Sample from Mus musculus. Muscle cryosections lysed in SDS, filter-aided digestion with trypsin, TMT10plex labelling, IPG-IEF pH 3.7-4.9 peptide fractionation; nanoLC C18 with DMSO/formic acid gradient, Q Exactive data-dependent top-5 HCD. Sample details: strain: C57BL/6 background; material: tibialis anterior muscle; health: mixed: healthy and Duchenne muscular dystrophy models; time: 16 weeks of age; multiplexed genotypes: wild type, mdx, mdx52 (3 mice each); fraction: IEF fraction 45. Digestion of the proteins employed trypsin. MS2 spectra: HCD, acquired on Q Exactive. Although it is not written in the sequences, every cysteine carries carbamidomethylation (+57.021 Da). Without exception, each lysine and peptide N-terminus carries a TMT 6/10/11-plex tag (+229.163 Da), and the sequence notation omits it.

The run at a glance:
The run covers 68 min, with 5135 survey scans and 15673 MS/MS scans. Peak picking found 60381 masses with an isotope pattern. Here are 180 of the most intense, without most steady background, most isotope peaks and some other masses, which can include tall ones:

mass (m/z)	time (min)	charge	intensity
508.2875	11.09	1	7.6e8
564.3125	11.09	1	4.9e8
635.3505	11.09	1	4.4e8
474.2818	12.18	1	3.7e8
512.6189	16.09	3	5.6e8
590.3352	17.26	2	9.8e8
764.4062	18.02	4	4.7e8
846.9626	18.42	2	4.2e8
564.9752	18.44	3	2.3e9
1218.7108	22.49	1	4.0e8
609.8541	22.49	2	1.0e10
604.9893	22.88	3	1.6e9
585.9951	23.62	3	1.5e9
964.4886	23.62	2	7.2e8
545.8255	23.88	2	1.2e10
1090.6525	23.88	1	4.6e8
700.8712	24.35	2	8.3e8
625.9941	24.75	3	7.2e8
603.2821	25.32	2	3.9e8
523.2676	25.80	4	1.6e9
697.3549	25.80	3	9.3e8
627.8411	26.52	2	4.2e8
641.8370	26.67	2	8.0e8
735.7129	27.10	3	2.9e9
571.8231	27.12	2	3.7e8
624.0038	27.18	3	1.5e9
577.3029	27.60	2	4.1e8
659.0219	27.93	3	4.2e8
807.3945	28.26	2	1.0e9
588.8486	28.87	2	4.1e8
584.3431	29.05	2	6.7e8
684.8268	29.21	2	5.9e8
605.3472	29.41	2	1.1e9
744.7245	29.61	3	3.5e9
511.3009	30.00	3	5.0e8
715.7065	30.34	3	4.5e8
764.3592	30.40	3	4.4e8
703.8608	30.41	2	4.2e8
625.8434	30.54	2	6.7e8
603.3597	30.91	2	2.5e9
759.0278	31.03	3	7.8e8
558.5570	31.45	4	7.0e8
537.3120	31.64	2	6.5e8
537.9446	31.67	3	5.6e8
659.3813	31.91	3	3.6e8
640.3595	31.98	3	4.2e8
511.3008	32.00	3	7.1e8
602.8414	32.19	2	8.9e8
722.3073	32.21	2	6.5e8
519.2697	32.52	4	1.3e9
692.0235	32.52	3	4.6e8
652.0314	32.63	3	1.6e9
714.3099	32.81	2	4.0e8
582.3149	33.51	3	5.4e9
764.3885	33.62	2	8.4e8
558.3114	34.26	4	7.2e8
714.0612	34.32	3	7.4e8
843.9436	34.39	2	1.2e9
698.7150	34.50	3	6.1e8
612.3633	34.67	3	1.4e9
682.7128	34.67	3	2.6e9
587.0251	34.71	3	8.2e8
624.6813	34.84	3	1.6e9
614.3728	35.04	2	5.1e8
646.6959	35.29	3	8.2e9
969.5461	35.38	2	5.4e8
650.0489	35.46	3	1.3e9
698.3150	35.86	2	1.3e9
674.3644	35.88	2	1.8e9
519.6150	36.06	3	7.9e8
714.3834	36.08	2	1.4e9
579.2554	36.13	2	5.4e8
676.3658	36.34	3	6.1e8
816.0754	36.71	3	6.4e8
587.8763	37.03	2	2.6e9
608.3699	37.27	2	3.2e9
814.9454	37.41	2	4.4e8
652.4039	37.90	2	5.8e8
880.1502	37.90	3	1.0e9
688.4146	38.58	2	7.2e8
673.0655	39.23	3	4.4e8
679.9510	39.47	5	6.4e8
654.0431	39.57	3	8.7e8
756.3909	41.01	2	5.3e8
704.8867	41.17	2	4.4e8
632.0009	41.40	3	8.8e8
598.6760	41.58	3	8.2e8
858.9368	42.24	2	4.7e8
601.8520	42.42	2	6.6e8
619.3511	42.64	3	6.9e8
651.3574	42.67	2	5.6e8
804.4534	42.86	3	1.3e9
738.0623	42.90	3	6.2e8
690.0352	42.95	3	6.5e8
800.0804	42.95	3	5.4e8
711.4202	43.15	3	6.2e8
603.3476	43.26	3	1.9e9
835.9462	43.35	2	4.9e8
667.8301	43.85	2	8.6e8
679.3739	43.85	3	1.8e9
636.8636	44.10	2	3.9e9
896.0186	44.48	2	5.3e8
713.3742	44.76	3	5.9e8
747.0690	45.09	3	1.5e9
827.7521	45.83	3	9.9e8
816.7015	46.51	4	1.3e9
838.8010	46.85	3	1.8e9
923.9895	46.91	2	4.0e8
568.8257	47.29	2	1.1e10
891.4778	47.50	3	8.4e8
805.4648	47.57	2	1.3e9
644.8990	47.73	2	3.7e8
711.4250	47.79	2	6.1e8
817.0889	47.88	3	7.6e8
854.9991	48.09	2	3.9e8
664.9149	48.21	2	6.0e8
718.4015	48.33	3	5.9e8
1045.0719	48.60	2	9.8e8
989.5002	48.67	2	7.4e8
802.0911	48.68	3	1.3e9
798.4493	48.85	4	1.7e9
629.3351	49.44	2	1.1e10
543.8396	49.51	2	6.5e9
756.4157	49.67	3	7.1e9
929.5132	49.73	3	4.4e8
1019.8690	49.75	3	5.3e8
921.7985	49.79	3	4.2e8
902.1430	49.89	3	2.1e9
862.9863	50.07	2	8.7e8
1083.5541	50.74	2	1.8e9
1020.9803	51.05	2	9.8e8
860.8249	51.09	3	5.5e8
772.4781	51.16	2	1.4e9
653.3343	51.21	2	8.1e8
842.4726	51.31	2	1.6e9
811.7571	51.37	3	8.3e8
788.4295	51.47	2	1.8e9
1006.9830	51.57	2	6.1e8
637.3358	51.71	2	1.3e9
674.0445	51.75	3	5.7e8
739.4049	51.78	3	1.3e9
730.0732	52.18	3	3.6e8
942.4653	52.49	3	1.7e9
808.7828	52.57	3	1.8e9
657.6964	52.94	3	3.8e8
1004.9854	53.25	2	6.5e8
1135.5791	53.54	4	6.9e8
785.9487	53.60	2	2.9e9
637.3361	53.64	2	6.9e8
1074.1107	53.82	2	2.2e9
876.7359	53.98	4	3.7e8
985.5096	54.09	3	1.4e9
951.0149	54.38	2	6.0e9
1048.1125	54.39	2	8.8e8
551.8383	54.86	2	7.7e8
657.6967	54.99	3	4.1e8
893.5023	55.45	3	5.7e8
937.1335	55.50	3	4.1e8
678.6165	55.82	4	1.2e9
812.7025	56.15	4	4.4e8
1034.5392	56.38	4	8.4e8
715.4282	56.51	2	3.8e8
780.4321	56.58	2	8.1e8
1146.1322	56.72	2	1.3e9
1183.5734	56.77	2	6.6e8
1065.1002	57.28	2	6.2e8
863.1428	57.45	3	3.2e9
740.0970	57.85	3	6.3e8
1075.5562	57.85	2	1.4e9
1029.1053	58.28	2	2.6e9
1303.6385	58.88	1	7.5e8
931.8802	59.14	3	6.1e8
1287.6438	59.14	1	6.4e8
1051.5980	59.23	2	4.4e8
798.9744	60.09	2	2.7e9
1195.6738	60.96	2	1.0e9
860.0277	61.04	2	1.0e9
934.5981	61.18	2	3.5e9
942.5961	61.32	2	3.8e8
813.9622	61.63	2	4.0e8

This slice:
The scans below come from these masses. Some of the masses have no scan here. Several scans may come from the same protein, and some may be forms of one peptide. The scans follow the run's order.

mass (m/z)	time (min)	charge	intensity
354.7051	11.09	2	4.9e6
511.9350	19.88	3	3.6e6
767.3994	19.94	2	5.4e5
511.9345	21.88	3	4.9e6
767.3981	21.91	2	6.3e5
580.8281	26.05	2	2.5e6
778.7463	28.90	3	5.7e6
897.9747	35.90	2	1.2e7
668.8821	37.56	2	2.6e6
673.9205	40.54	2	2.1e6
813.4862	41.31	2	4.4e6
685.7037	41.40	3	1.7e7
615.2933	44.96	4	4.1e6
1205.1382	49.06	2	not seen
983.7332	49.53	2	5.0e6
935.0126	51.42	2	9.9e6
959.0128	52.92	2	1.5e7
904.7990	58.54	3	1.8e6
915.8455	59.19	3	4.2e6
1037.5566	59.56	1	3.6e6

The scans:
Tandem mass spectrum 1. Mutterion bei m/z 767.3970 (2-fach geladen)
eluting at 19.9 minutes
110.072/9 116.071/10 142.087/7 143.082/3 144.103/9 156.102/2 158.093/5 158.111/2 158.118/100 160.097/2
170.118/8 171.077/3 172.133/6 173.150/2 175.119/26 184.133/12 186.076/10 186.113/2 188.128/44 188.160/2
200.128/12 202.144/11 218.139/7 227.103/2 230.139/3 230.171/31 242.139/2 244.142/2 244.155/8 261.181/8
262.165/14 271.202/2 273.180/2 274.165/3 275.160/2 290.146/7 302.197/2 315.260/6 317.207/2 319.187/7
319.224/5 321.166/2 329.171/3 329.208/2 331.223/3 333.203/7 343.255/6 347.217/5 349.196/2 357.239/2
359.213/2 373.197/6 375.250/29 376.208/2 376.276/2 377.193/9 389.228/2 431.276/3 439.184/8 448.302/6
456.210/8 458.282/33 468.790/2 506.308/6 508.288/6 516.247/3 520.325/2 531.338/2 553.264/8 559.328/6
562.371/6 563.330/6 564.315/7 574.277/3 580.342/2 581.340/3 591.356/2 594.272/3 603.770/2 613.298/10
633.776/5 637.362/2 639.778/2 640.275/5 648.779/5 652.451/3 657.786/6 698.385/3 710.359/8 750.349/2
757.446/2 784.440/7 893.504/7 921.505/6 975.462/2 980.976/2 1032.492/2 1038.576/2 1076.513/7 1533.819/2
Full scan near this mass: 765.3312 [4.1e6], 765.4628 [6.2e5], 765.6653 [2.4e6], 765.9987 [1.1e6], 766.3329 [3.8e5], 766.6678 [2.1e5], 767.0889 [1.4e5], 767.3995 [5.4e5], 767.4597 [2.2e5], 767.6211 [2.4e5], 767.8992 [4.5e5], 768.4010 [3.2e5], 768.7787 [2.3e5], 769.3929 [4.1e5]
Likeliest peptide: LN(deam)TPQHPPEDR
ID confidence: confident, 99%
Source protein: Junctophilin-1 (Jph1, Q9ET80)
Peak identities: 458.282 b2 | 230.171 intact tag | 175.119 y1 | 613.298 y5 | 110.072 immonium H | 1076.513 y9 | 290.146 y2 | 784.440 b5 | 893.504 a6 | 921.505 b6 | 315.260 a1 | 559.328 b3 | 343.255 b1 | 158.093 y1-NH3 | 516.247 y4 | 750.349 y6 | 975.462 y8 | 531.338 a3

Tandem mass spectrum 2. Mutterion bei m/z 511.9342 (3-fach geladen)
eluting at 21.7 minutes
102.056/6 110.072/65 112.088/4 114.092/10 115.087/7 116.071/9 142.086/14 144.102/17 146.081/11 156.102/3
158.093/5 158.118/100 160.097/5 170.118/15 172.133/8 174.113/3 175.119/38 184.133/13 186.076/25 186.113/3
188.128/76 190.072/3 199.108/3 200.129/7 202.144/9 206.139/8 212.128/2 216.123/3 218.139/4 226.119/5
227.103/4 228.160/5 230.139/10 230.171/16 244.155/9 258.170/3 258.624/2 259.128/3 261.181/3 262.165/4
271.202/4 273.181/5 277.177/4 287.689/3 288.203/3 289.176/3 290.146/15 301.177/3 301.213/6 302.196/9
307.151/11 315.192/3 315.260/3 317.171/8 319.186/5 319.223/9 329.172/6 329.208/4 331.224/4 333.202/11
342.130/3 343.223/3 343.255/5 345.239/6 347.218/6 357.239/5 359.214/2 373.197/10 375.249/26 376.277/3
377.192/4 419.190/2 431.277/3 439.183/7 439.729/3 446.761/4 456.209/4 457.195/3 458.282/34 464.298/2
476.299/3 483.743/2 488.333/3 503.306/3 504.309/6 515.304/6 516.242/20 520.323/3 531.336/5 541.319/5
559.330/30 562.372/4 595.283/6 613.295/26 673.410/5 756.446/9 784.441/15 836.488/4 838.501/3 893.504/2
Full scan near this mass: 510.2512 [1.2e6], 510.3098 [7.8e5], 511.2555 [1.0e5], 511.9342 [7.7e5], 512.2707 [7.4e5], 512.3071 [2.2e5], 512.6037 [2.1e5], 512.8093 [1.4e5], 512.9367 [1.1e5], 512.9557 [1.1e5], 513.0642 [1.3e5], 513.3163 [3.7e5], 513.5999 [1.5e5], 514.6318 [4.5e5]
The same neutral mass as scan 1, at another charge, but 2 min later. Recurring here: that scan's b1, b2, b3, b5, y1, y2, y4 and y5.
Likeliest peptide: LN(deam)TPQHPPEDR
ID confidence: confident, 99%
Source protein: Junctophilin-1 (Jph1, Q9ET80)
Peak identities: 110.072 immonium H | 175.119 y1 | 458.282 b2 | 559.330 b3 | 613.295 y5 | 516.242 y4 | 230.171 intact tag | 290.146 y2 | 784.441 b5 | 307.151 y5 2+ | 756.446 a5 | 439.183 int PPED | 102.056 immonium E | 595.283 y5-H2O | 343.255 b1 | 531.336 a3 | 541.319 b3-H2O | 158.093 y1-NH3 | 112.088 immonium R-NH3 | 342.130 int PED | 315.260 a1 | 258.624 y4 2+ | 419.190 y3

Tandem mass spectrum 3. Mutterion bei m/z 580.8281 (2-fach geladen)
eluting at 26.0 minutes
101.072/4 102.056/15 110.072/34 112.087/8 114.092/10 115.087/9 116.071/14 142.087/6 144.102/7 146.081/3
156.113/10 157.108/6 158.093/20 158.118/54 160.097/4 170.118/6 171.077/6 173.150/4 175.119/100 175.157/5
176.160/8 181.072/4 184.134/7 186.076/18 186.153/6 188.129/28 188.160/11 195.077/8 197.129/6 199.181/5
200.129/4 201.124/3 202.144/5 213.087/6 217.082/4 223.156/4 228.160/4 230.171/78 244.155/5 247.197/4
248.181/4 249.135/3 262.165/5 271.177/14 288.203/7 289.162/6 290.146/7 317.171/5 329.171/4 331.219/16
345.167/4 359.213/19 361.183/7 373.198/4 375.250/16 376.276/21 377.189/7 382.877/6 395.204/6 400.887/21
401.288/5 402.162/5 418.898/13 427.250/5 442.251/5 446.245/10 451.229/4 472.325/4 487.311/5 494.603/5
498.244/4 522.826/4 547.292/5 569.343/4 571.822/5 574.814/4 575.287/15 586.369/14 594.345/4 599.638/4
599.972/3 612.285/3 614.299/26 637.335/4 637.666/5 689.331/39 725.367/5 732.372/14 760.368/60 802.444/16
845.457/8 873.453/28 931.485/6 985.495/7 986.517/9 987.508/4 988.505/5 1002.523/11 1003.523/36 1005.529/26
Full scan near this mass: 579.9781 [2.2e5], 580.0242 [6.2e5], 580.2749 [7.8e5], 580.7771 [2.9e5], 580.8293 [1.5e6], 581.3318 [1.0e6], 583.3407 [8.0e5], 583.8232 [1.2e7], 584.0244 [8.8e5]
Likeliest peptide: ESENAIIR
ID confidence: confident, 99%
Source protein: Swi5-dependent recombination DNA repair protein 1 homolog (Sfr1, Q8BP27)
Peak identities: 175.119 y1 | 230.171 intact tag | 760.368 b5 | 689.331 b4 | 873.453 b6 | 158.093 y1-NH3 | 359.213 b1 | 802.444 y7 | 331.219 a1 | 102.056 immonium E | 575.287 b3 | 732.372 a5 | 271.177 y2-NH3 | 586.369 y5 | 446.245 b2 | 112.087 immonium R-NH3 | 845.457 a6 | 288.203 y2 | 157.108 y1-H2O | 571.822 p-H2O 2+ | 401.288 y3 | 402.162 int SENA | 547.292 a3 | 569.343 y5-NH3 | 472.325 y4

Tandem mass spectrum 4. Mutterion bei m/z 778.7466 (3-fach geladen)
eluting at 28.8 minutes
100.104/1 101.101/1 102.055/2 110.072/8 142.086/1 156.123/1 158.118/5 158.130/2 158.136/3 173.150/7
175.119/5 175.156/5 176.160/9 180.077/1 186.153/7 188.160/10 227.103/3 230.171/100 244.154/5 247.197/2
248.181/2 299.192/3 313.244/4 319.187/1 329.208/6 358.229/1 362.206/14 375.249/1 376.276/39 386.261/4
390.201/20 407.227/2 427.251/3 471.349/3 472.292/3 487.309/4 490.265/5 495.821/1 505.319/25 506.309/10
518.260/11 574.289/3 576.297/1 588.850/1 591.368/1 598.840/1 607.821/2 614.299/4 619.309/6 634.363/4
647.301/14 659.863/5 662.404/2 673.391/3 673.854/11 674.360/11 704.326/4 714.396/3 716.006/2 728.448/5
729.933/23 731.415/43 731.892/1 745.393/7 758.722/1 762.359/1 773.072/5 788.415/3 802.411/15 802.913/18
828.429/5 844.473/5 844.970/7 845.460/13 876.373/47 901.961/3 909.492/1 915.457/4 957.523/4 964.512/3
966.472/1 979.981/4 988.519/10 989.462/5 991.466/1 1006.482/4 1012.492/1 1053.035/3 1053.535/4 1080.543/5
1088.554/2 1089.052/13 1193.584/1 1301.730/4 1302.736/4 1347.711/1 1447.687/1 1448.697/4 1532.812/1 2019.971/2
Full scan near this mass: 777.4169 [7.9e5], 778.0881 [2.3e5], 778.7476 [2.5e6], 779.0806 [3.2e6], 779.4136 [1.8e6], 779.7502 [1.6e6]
Likeliest peptide: CQEGGDIKE(me)NPEEK
ID confidence: fairly confident, 90%
Source protein: Junctophilin-1 (Jph1, Q9ET80)
Peak identities: 230.171 intact tag | 876.373 b6 | 731.415 y4 | 376.276 y1 | 505.319 y2 | 729.933 y8 2+ | 390.201 b1 | 802.913 b10 2+ M+1 | 802.411 b10 2+ | 647.301 b3 | 362.206 a1 | 845.460 y5 | 518.260 b2 | 988.519 y6 | 745.393 b9 2+ | 844.970 y11 2+ M+1 | 619.309 a3 | 773.072 p-NH3 3+ | 244.154 y2-H2O 2+ | 828.429 y5-NH3 | 844.473 y11 2+ | 490.265 a2 | 728.448 int IKE(me)N | 989.462 b7 | 634.363 y3 | 487.309 y2-H2O | 915.457 b12 2+ | 979.981 b13 2+ | 704.326 b4 | 673.391 y7 2+ | 964.512 y13-NH3 2+ | 227.103 int PE | 471.349 int IK | 102.055 immonium E

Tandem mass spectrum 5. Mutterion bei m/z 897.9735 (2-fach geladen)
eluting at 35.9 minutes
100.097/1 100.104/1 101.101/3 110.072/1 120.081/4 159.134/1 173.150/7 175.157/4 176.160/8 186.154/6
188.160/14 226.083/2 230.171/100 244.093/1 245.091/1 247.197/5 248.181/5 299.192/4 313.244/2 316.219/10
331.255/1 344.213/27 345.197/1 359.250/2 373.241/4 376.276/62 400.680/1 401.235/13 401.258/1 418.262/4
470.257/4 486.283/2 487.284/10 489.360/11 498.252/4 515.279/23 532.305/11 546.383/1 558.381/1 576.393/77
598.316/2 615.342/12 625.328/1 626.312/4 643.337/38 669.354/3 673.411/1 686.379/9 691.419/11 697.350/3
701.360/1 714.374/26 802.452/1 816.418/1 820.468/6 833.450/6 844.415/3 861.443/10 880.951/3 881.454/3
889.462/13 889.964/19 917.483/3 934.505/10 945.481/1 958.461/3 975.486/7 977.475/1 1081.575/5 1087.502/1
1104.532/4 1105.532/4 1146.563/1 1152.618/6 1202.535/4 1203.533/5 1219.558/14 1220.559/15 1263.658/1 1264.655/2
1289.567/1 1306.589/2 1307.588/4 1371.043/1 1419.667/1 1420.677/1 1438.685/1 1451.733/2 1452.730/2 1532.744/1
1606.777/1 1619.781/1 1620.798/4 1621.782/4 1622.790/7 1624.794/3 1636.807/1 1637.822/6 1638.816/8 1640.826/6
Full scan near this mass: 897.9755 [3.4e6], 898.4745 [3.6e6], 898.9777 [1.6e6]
Likeliest peptide: NGNQAFNEDSLK
ID confidence: confident, 99%
Source protein: Ragulator complex protein LAMTOR2 (Lamtor2, Q9JHS3)
Peak identities: 230.171 intact tag | 576.393 y3 | 376.276 y1 | 643.337 b4 | 344.213 b1 | 714.374 b5 | 515.279 b3 | 889.964 p-NH3 2+ M+1 | 1220.559 b9 M+1 | 1219.558 b9 | 889.462 p-NH3 2+ | 401.235 b2 | 615.342 a4 | 691.419 y4 | 489.360 y2 | 934.505 y6 | 861.443 b6 | 316.219 a1 | 487.284 a3 | 686.379 a5 | 975.486 b7 | 1152.618 y8 | 833.450 a6 | 820.468 y5 | 1081.575 y7 | 1203.533 b9-NH3 M+1 | 1202.535 b9-NH3 | 120.081 immonium F | 373.241 a2 | 1105.532 b8 M+1 | 1104.532 b8 | 498.252 b3-NH3 | 626.312 b4-NH3 | 697.350 b5-NH3 | 844.415 b6-NH3 | 958.461 b7-NH3 | 917.483 y6-NH3 | 1452.730 y11 M+1 | 1451.733 y11 | 1306.589 b10 | 226.083 int NE-H2O | 359.250 y1-NH3 | 1289.567 b10-NH3 | 244.093 int NE | 558.381 y3-H2O | 1420.677 b11 M+1 | 673.411 y4-H2O | 625.328 b4-H2O | 1087.502 b8-NH3 | 802.452 y5-H2O | 1419.667 b11

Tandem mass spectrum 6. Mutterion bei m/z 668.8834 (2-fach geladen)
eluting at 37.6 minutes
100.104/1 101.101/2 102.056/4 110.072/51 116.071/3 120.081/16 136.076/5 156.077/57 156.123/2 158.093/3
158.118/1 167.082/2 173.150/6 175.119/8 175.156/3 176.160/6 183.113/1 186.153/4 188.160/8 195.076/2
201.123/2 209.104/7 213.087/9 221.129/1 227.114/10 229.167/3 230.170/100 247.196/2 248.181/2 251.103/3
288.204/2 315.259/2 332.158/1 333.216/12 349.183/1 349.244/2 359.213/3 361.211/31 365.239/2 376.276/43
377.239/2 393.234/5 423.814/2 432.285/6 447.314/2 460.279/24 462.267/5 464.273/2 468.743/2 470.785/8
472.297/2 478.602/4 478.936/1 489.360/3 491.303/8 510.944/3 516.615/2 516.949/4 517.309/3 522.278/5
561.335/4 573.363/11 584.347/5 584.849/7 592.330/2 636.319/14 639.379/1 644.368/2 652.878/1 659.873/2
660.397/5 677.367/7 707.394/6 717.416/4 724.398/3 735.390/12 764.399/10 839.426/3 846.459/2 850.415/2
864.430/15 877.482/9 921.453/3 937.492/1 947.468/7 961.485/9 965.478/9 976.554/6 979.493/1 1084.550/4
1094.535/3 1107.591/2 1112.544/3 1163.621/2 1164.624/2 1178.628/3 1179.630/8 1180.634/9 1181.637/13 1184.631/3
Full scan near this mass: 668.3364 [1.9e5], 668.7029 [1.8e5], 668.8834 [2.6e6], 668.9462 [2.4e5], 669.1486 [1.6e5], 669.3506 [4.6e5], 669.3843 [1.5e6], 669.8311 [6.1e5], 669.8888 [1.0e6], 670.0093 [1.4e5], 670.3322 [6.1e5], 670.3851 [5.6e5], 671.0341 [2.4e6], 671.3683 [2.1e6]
Likeliest peptide: MVLSGEDK
ID confidence: confident, 99%
Source protein: Alpha globin 1 (Hba-a1, Q91VB8)
Peak identities: 230.170 intact tag | 376.276 y1 | 361.211 b1 | 460.279 b2 | 333.216 a1 | 573.363 b3 | 764.399 y5 | 877.482 y6 | 961.485 b7 | 491.303 y2 | 677.367 y4 | 976.554 y7 | 432.285 a2 | 660.397 b4 | 102.056 immonium E | 717.416 b5 | 846.459 b6 | 659.873 p-H2O 2+

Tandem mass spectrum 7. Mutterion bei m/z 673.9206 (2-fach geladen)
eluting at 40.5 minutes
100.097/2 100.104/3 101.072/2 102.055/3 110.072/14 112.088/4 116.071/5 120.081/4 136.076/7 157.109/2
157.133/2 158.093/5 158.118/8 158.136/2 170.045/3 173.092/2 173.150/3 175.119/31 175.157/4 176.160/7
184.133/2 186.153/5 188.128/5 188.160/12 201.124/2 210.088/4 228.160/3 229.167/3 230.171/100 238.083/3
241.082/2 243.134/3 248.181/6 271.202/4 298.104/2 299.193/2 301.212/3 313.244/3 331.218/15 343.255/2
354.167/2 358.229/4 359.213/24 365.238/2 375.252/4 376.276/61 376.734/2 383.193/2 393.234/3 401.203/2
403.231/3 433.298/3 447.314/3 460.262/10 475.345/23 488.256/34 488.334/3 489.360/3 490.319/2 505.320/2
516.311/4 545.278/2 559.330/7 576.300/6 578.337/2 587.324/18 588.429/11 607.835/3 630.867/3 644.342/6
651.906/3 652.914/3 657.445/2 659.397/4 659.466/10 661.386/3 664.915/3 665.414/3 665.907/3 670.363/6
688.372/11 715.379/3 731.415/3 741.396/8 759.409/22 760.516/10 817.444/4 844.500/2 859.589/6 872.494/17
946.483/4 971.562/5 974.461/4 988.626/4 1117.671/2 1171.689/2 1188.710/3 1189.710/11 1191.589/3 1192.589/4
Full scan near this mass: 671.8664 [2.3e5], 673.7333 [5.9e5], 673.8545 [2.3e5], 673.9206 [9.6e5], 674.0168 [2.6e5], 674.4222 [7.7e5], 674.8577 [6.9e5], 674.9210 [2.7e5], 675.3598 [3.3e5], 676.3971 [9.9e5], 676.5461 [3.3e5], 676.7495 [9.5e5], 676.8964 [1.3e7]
Likeliest peptide: EEVTAIVK
ID confidence: confident, 99%
Source protein: Arf-GAP with Rho-GAP domain, ANK repeat and PH domain-containing protein 1 (Arap1, Q4LDD4)
Peak identities: 230.171 intact tag | 376.276 y1 | 488.256 b2 | 359.213 b1 | 475.345 y2 | 759.409 b5 | 587.324 b3 | 872.494 b6 | 331.218 a1 | 588.429 y3 | 688.372 b4 | 760.516 y5 | 460.262 a2 | 659.466 y4 | 741.396 b5-H2O | 559.330 a3 | 670.363 b4-H2O | 859.589 y6 | 971.562 b7 | 988.626 y7 | 102.055 immonium E | 665.414 p-H2O 2+ M+1 | 731.415 a5 | 664.915 p-H2O 2+ | 844.500 a6 | 173.092 int TA | 201.124 int VT | 401.203 int EVTA

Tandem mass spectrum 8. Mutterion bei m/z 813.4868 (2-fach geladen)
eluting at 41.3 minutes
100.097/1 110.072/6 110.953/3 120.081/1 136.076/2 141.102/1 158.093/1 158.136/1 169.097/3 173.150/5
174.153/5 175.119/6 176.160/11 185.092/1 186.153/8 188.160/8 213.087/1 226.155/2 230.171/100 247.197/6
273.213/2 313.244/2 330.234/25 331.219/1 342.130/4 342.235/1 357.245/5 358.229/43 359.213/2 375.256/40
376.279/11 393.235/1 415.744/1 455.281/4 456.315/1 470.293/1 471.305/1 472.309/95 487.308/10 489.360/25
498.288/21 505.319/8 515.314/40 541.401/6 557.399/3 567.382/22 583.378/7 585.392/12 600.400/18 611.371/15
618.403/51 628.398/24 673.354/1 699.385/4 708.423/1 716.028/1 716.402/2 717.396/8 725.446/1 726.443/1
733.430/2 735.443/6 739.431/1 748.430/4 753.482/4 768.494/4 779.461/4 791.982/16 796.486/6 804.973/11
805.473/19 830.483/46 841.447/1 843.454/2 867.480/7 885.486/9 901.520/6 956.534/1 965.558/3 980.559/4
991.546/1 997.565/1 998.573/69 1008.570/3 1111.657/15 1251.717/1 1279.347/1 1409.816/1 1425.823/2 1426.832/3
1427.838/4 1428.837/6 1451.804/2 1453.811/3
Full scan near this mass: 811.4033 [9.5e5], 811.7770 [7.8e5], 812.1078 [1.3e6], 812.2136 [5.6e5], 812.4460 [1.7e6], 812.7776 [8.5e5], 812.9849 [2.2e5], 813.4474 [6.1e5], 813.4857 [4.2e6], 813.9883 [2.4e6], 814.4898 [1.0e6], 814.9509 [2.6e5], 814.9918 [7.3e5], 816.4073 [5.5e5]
Likeliest peptide: QR(cit)LPAPDEKI
ID confidence: fairly confident, 90%
Source protein: Glycogen phosphorylase, muscle form (Pygm, Q9WUB3)
Peak identities: 230.171 intact tag | 998.573 y7 | 618.403 y3 | 830.483 y5 | 358.229 b1 | 515.314 b2 | 489.360 y2 | 330.234 a1 | 628.398 b3 | 498.288 b2-NH3 | 805.473 p-NH3 2+ M+1 | 600.400 a3 | 611.371 b3-NH3 | 1111.657 y8 | 804.973 p-NH3 2+ | 487.308 int EK | 867.480 int PAPDEK | 901.520 y6 | 796.486 b5 | 699.385 int PDEK | 980.559 y7-H2O | 342.130 int PDE | 768.494 a5 | 779.461 b5-NH3 | 169.097 int PA | 1008.570 b7 | 733.430 y4 | 716.402 y4-NH3 | 991.546 b7-NH3 | 1251.717 y9-NH3 | 213.087 int PD | 415.744 y5 2+ | 725.446 b4 | 141.102 int PA-CO | 708.423 b4-NH3 | 185.092 int PD-CO | 739.431 b9-NH3 2+

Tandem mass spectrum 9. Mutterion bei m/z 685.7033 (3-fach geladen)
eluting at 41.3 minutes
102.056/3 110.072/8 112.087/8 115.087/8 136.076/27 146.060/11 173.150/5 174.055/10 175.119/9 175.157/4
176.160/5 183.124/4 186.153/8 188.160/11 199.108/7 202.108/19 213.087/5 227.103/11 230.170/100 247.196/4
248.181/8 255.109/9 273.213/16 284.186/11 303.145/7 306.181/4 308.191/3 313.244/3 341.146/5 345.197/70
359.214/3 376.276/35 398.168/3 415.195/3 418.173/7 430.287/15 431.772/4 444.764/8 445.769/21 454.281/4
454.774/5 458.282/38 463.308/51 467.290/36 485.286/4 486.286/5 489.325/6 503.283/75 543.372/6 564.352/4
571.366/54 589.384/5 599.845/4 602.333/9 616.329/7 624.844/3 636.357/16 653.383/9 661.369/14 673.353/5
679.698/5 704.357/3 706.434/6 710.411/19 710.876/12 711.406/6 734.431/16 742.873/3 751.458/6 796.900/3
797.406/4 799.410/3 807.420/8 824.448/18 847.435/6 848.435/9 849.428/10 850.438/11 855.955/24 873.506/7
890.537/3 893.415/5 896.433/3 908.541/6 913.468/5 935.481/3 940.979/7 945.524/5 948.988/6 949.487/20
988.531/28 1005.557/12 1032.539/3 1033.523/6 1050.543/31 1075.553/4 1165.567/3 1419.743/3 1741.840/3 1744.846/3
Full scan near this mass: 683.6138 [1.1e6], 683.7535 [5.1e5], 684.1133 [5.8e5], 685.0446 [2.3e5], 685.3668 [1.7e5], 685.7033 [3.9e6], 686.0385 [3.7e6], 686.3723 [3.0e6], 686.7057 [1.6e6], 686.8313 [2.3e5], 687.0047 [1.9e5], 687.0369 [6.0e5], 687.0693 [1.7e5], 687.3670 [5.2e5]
Likeliest peptide: DILYRDPENGW(kyn)SK
ID confidence: fairly confident, 90%
Source protein: Kelch-like protein 31 (Klhl31, Q8BWA5)
Peak identities: 230.170 intact tag | 503.283 b6 2+ | 345.197 b1 | 571.366 b3 | 463.308 y2 | 458.282 b2 | 376.276 y1 | 1050.543 y7 | 988.531 b6-NH3 | 136.076 immonium Y | 855.955 y12 2+ | 445.769 b5 2+ | 710.411 y4 | 824.448 y5 | 636.357 y3-NH3 | 734.431 b4 | 430.287 a2 | 1005.557 b6 | 227.103 int PE | 653.383 y3 | 807.420 y5-NH3 | 112.087 immonium R-NH3 | 873.506 b5-NH3 | 199.108 int PE-CO | 616.329 b8 2+ | 847.435 y12-NH3 2+ | 1033.523 y7-NH3 | 543.372 a3 | 706.434 a4 | 679.698 p-H2O 3+ | 341.146 int PEN | 213.087 int DP | 673.353 b9 2+ | 797.406 b11 2+ M+1 | 935.481 y6-H2O | 1032.539 y7-H2O | 1165.567 y8 | 796.900 b11 2+ | 398.168 int PENG | 102.056 immonium E | 799.410 y11 2+ | 890.537 b5 | 742.873 y10 2+

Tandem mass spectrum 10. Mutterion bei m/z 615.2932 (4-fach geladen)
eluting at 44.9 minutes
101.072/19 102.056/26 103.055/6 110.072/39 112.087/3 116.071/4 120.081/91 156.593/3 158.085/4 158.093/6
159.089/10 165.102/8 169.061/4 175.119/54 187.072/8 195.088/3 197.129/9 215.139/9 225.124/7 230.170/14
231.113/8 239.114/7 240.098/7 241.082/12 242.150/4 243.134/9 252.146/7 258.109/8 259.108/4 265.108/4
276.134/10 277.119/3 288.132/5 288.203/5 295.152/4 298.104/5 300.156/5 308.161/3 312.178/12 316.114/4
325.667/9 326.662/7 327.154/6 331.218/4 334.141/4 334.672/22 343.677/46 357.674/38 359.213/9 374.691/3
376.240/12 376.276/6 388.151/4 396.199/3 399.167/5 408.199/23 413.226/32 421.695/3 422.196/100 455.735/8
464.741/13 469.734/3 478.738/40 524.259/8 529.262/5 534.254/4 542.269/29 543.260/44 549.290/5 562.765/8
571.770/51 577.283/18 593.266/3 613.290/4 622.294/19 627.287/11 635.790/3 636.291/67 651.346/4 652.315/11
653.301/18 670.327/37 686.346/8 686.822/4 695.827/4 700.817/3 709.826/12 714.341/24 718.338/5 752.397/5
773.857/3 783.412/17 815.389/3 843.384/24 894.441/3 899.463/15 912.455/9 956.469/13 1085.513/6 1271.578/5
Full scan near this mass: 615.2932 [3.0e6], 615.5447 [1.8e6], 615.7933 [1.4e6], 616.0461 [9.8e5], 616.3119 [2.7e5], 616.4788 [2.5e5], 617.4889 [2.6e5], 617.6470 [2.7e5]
Likeliest peptide: EW(diox)HELEGEFQELQETHR
ID confidence: fairly confident, 90%
Source protein: Transmembrane protein 120B (Tmem120b, Q3TA38)
Peak identities: 422.196 b4 2+ | 120.081 immonium F | 636.291 b8 2+ | 175.119 y1 | 571.770 b7 2+ | 543.260 b6 2+ | 478.738 b5 2+ | 110.072 immonium H | 357.674 b3 2+ | 670.327 y5 | 413.226 y3 | 542.269 y4 | 102.056 immonium E | 714.341 b3 | 843.384 b4 | 101.072 immonium Q | 653.301 y5-NH3 | 577.283 b2 | 783.412 y6 | 230.170 intact tag | 956.469 b5 | 312.178 y2 | 709.826 b9 2+ | 627.287 b8-H2O 2+ | 652.315 y5-H2O | 276.134 int FQ | 912.455 y7 | 215.139 int EL-CO | 359.213 b1 | 243.134 int EL | 686.346 a3 | 187.072 int EG | 524.259 y4-H2O | 258.109 int QE | 562.765 b7-H2O 2+ | 326.662 y5-H2O 2+ | 239.114 int TH | 240.098 int QE-H2O | 225.124 int EL-H2O | 158.093 y1-NH3 | 1085.513 b6 | 327.154 y5-NH3 2+ | 298.104 int EGE-H2O | 549.290 a2 | 1271.578 b8 | 300.156 int LEG | 259.108 int EF-H2O | 295.152 y2-NH3 | 534.254 b6-H2O 2+ | 316.114 int EGE | 169.061 int EG-H2O | 331.218 a1 | 334.141 int GEF | 242.150 int LQ | 815.389 a4 | 396.199 y3-NH3 | 894.441 y7-H2O | 700.817 b9-H2O 2+ | 277.119 int EF | 469.734 b5-H2O 2+ | 112.087 immonium R-NH3 | 773.857 b10 2+ | 156.593 y2 2+

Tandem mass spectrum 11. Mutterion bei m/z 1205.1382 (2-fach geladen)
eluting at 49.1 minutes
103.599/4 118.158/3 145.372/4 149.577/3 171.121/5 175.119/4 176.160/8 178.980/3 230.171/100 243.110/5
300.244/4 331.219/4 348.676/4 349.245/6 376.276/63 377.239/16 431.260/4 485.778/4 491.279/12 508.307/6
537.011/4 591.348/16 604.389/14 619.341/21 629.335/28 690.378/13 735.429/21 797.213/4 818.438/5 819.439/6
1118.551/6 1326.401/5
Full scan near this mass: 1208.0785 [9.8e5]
Likeliest peptide: FNQAQEGNIQNTVMLDK picked at isotope +1
ID confidence: confident, 98%
Source protein: Signal transducer and activator of transcription 1 (Stat1, P42225)
Peak identities: 230.171 intact tag | 376.276 y1 | 735.429 y4 | 619.341 b3 | 377.239 b1 | 591.348 a3 | 604.389 y3 | 690.378 b4 | 491.279 b2 | 349.245 a1 | 819.439 b5 M+1 | 1118.551 b8 | 243.110 int NQ | 818.438 b5

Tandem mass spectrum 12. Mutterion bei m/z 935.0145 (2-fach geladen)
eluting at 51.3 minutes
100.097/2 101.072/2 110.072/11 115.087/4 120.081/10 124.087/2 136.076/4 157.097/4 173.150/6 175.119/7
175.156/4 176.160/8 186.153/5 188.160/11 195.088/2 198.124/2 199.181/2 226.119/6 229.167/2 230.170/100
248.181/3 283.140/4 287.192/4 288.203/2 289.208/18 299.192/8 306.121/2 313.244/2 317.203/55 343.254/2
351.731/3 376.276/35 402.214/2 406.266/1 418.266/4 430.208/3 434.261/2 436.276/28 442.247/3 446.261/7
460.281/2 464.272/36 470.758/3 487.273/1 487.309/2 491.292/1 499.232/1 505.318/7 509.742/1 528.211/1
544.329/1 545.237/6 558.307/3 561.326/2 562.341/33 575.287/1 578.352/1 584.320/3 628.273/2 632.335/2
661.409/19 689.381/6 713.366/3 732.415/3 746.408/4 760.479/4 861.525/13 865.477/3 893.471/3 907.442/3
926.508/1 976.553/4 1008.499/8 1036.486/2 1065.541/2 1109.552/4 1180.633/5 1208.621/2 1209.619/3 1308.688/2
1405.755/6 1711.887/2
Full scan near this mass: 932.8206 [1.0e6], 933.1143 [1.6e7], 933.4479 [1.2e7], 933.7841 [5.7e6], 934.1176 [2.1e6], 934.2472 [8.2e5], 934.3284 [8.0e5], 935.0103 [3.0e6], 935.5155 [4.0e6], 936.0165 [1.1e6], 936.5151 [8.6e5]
Likeliest peptide: SFPQGFDTVVGEK
ID confidence: confident, 99%
Source protein: ATP-binding cassette sub-family B member 10, mitochondrial (Abcb10, Q9JI39)
Peak identities: 230.170 intact tag | 317.203 b1 | 464.272 b2 | 376.276 y1 | 562.341 y3 | 436.276 a2 | 661.409 y4 | 289.208 a1 | 861.525 y6 | 120.081 immonium F | 1008.499 b7 | 505.318 y2 | 446.261 b2-H2O | 1405.755 y11 | 545.237 int PQGFD | 226.119 int PQ | 689.381 b4 | 1180.633 y9 | 157.097 int VG | 976.553 y7 | 760.479 y5 | 746.408 b5 | 283.140 int PQG | 1109.552 b8 | 893.471 b6 | 430.208 int FPQG | 865.477 a6 | 1308.688 y10 | 101.072 immonium Q | 487.309 y2-H2O | 1208.621 b9 | 561.326 b3 | 198.124 int PQ-CO | 544.329 y3-H2O | 926.508 p-NH3 2+

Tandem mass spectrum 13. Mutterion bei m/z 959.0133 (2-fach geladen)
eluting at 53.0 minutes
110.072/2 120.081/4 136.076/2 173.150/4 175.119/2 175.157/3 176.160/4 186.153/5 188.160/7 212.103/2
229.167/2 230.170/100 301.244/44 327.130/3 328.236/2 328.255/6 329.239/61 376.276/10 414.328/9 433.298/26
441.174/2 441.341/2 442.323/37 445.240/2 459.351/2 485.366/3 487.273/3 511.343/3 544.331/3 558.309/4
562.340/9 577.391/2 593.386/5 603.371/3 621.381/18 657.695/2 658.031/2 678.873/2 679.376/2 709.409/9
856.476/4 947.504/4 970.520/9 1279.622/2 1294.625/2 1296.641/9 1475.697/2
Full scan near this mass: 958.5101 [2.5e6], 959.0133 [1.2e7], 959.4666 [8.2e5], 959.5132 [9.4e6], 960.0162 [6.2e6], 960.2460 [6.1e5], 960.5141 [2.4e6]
Likeliest peptide: no reliable match

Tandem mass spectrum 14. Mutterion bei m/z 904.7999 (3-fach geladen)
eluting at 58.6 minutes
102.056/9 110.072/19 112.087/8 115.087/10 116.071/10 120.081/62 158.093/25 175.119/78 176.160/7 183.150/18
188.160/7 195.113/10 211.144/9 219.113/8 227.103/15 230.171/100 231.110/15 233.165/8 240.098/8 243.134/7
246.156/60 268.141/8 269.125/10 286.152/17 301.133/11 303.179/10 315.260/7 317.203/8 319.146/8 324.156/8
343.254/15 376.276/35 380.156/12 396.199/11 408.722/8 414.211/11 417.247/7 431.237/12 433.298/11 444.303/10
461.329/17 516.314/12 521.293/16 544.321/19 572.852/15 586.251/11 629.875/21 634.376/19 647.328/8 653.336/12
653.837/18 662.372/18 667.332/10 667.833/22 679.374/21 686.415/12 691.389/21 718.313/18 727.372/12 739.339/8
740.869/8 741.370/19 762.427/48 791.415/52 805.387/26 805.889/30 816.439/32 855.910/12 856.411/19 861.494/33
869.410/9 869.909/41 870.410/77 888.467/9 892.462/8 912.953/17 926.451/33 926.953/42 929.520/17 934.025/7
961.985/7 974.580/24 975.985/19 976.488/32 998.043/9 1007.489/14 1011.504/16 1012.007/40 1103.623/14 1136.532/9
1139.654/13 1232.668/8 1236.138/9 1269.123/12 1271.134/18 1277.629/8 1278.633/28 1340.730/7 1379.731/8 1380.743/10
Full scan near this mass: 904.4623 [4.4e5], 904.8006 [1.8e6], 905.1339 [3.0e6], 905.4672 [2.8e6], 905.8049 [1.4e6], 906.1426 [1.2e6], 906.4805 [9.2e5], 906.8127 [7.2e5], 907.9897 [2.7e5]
Likeliest peptide: unknown

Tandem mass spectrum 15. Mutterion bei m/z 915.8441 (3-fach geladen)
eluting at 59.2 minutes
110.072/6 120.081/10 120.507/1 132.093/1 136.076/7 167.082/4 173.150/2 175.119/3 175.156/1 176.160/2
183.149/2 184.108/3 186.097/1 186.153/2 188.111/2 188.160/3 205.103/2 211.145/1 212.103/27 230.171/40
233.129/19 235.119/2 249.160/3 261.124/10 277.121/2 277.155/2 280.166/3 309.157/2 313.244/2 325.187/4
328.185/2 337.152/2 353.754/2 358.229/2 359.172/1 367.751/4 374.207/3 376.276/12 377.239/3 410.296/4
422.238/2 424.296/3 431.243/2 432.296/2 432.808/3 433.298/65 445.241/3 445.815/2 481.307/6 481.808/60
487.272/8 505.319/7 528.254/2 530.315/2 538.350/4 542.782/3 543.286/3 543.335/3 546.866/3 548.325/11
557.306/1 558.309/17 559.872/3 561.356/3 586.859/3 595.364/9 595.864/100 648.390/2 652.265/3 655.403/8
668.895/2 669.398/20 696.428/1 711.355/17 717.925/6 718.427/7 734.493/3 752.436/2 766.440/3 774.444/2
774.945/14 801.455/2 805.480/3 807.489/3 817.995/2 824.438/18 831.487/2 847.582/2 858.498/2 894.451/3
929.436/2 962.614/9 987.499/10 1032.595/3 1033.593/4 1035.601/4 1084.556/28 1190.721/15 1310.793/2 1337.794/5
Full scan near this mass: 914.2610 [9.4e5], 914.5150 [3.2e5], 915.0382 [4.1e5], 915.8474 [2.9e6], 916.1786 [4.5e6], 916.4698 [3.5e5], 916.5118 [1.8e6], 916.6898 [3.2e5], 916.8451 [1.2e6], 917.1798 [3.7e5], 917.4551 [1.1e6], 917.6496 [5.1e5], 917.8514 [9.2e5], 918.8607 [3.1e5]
Likeliest peptide: FKLDLDFPNLPYLM(diox)DGK
ID confidence: fairly confident, 90%
Source protein: Glutathione S-transferase Mu 5 (Gstm5, P48774)
Peak identities: 595.864 b6 2+ | 433.298 y2 | 481.808 b4 2+ | 230.171 intact tag | 1084.556 y7 | 212.103 int PN | 669.398 b7 2+ | 233.129 int PY-CO | 824.438 y5 | 711.355 y4 | 1190.721 b6 | 774.945 b9 2+ | 376.276 y1 | 548.325 y3 | 261.124 int PY | 120.081 immonium F | 987.499 y6 | 962.614 b4 | 136.076 immonium Y | 718.427 b8 2+ M+1 | 717.925 b8 2+ | 1337.794 b7 | 538.350 b5 2+ | 367.751 b2 2+ | 325.187 int PNL | 734.493 b2 | 374.207 int LPY | 377.239 b1 | 543.286 y7 2+ M+1 | 249.160 int YL-CO | 766.440 b9-NH3 2+ | 184.108 int PN-CO | 424.296 b3 2+ | 652.265 int PYLM(diox)D | 586.859 b6-H2O 2+ | 542.782 y7 2+ | 277.121 int LM(diox) | 831.487 b10 2+ | 530.315 y3-H2O | 277.155 int YL | 847.582 b3 | 183.149 int LP-CO | 422.238 int PNLP | 359.172 int FPN | 211.145 int LP

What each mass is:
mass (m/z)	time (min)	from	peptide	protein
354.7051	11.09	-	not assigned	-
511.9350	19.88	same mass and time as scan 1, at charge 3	LN(deam)TPQHPPEDR	Jph1
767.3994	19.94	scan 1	LN(deam)TPQHPPEDR	Jph1
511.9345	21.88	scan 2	LN(deam)TPQHPPEDR	Jph1
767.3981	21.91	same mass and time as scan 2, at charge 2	LN(deam)TPQHPPEDR	Jph1
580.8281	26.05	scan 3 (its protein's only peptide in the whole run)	ESENAIIR	Sfr1 (rests on one peptide)
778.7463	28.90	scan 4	CQEGGDIKE(me)NPEEK	Jph1
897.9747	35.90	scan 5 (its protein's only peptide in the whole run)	NGNQAFNEDSLK	Lamtor2 (rests on one peptide)
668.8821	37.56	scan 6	MVLSGEDK	Hba-a1
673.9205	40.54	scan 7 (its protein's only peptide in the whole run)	EEVTAIVK	Arap1 (rests on one peptide)
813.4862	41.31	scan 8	QR(cit)LPAPDEKI	Pygm
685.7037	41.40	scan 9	DILYRDPENGW(kyn)SK	Klhl31
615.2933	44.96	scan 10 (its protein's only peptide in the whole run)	EW(diox)HELEGEFQELQETHR	Tmem120b (rests on one peptide)
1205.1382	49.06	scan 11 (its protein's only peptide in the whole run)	FNQAQEGNIQNTVMLDK picked at isotope +1	Stat1 (rests on one peptide)
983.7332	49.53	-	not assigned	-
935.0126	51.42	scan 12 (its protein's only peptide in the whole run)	SFPQGFDTVVGEK	Abcb10 (rests on one peptide)
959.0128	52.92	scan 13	not assigned	-
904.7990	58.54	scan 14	not assigned	-
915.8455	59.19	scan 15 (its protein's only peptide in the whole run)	FKLDLDFPNLPYLM(diox)DGK	Gstm5 (rests on one peptide)
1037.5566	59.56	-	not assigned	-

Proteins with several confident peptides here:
- Scans 1, 2 and 4: 2 peptides of Junctophilin-1 (Jph1, Q9ET80). These scans cover residues 428-441 and 556-566 of its 660 residues.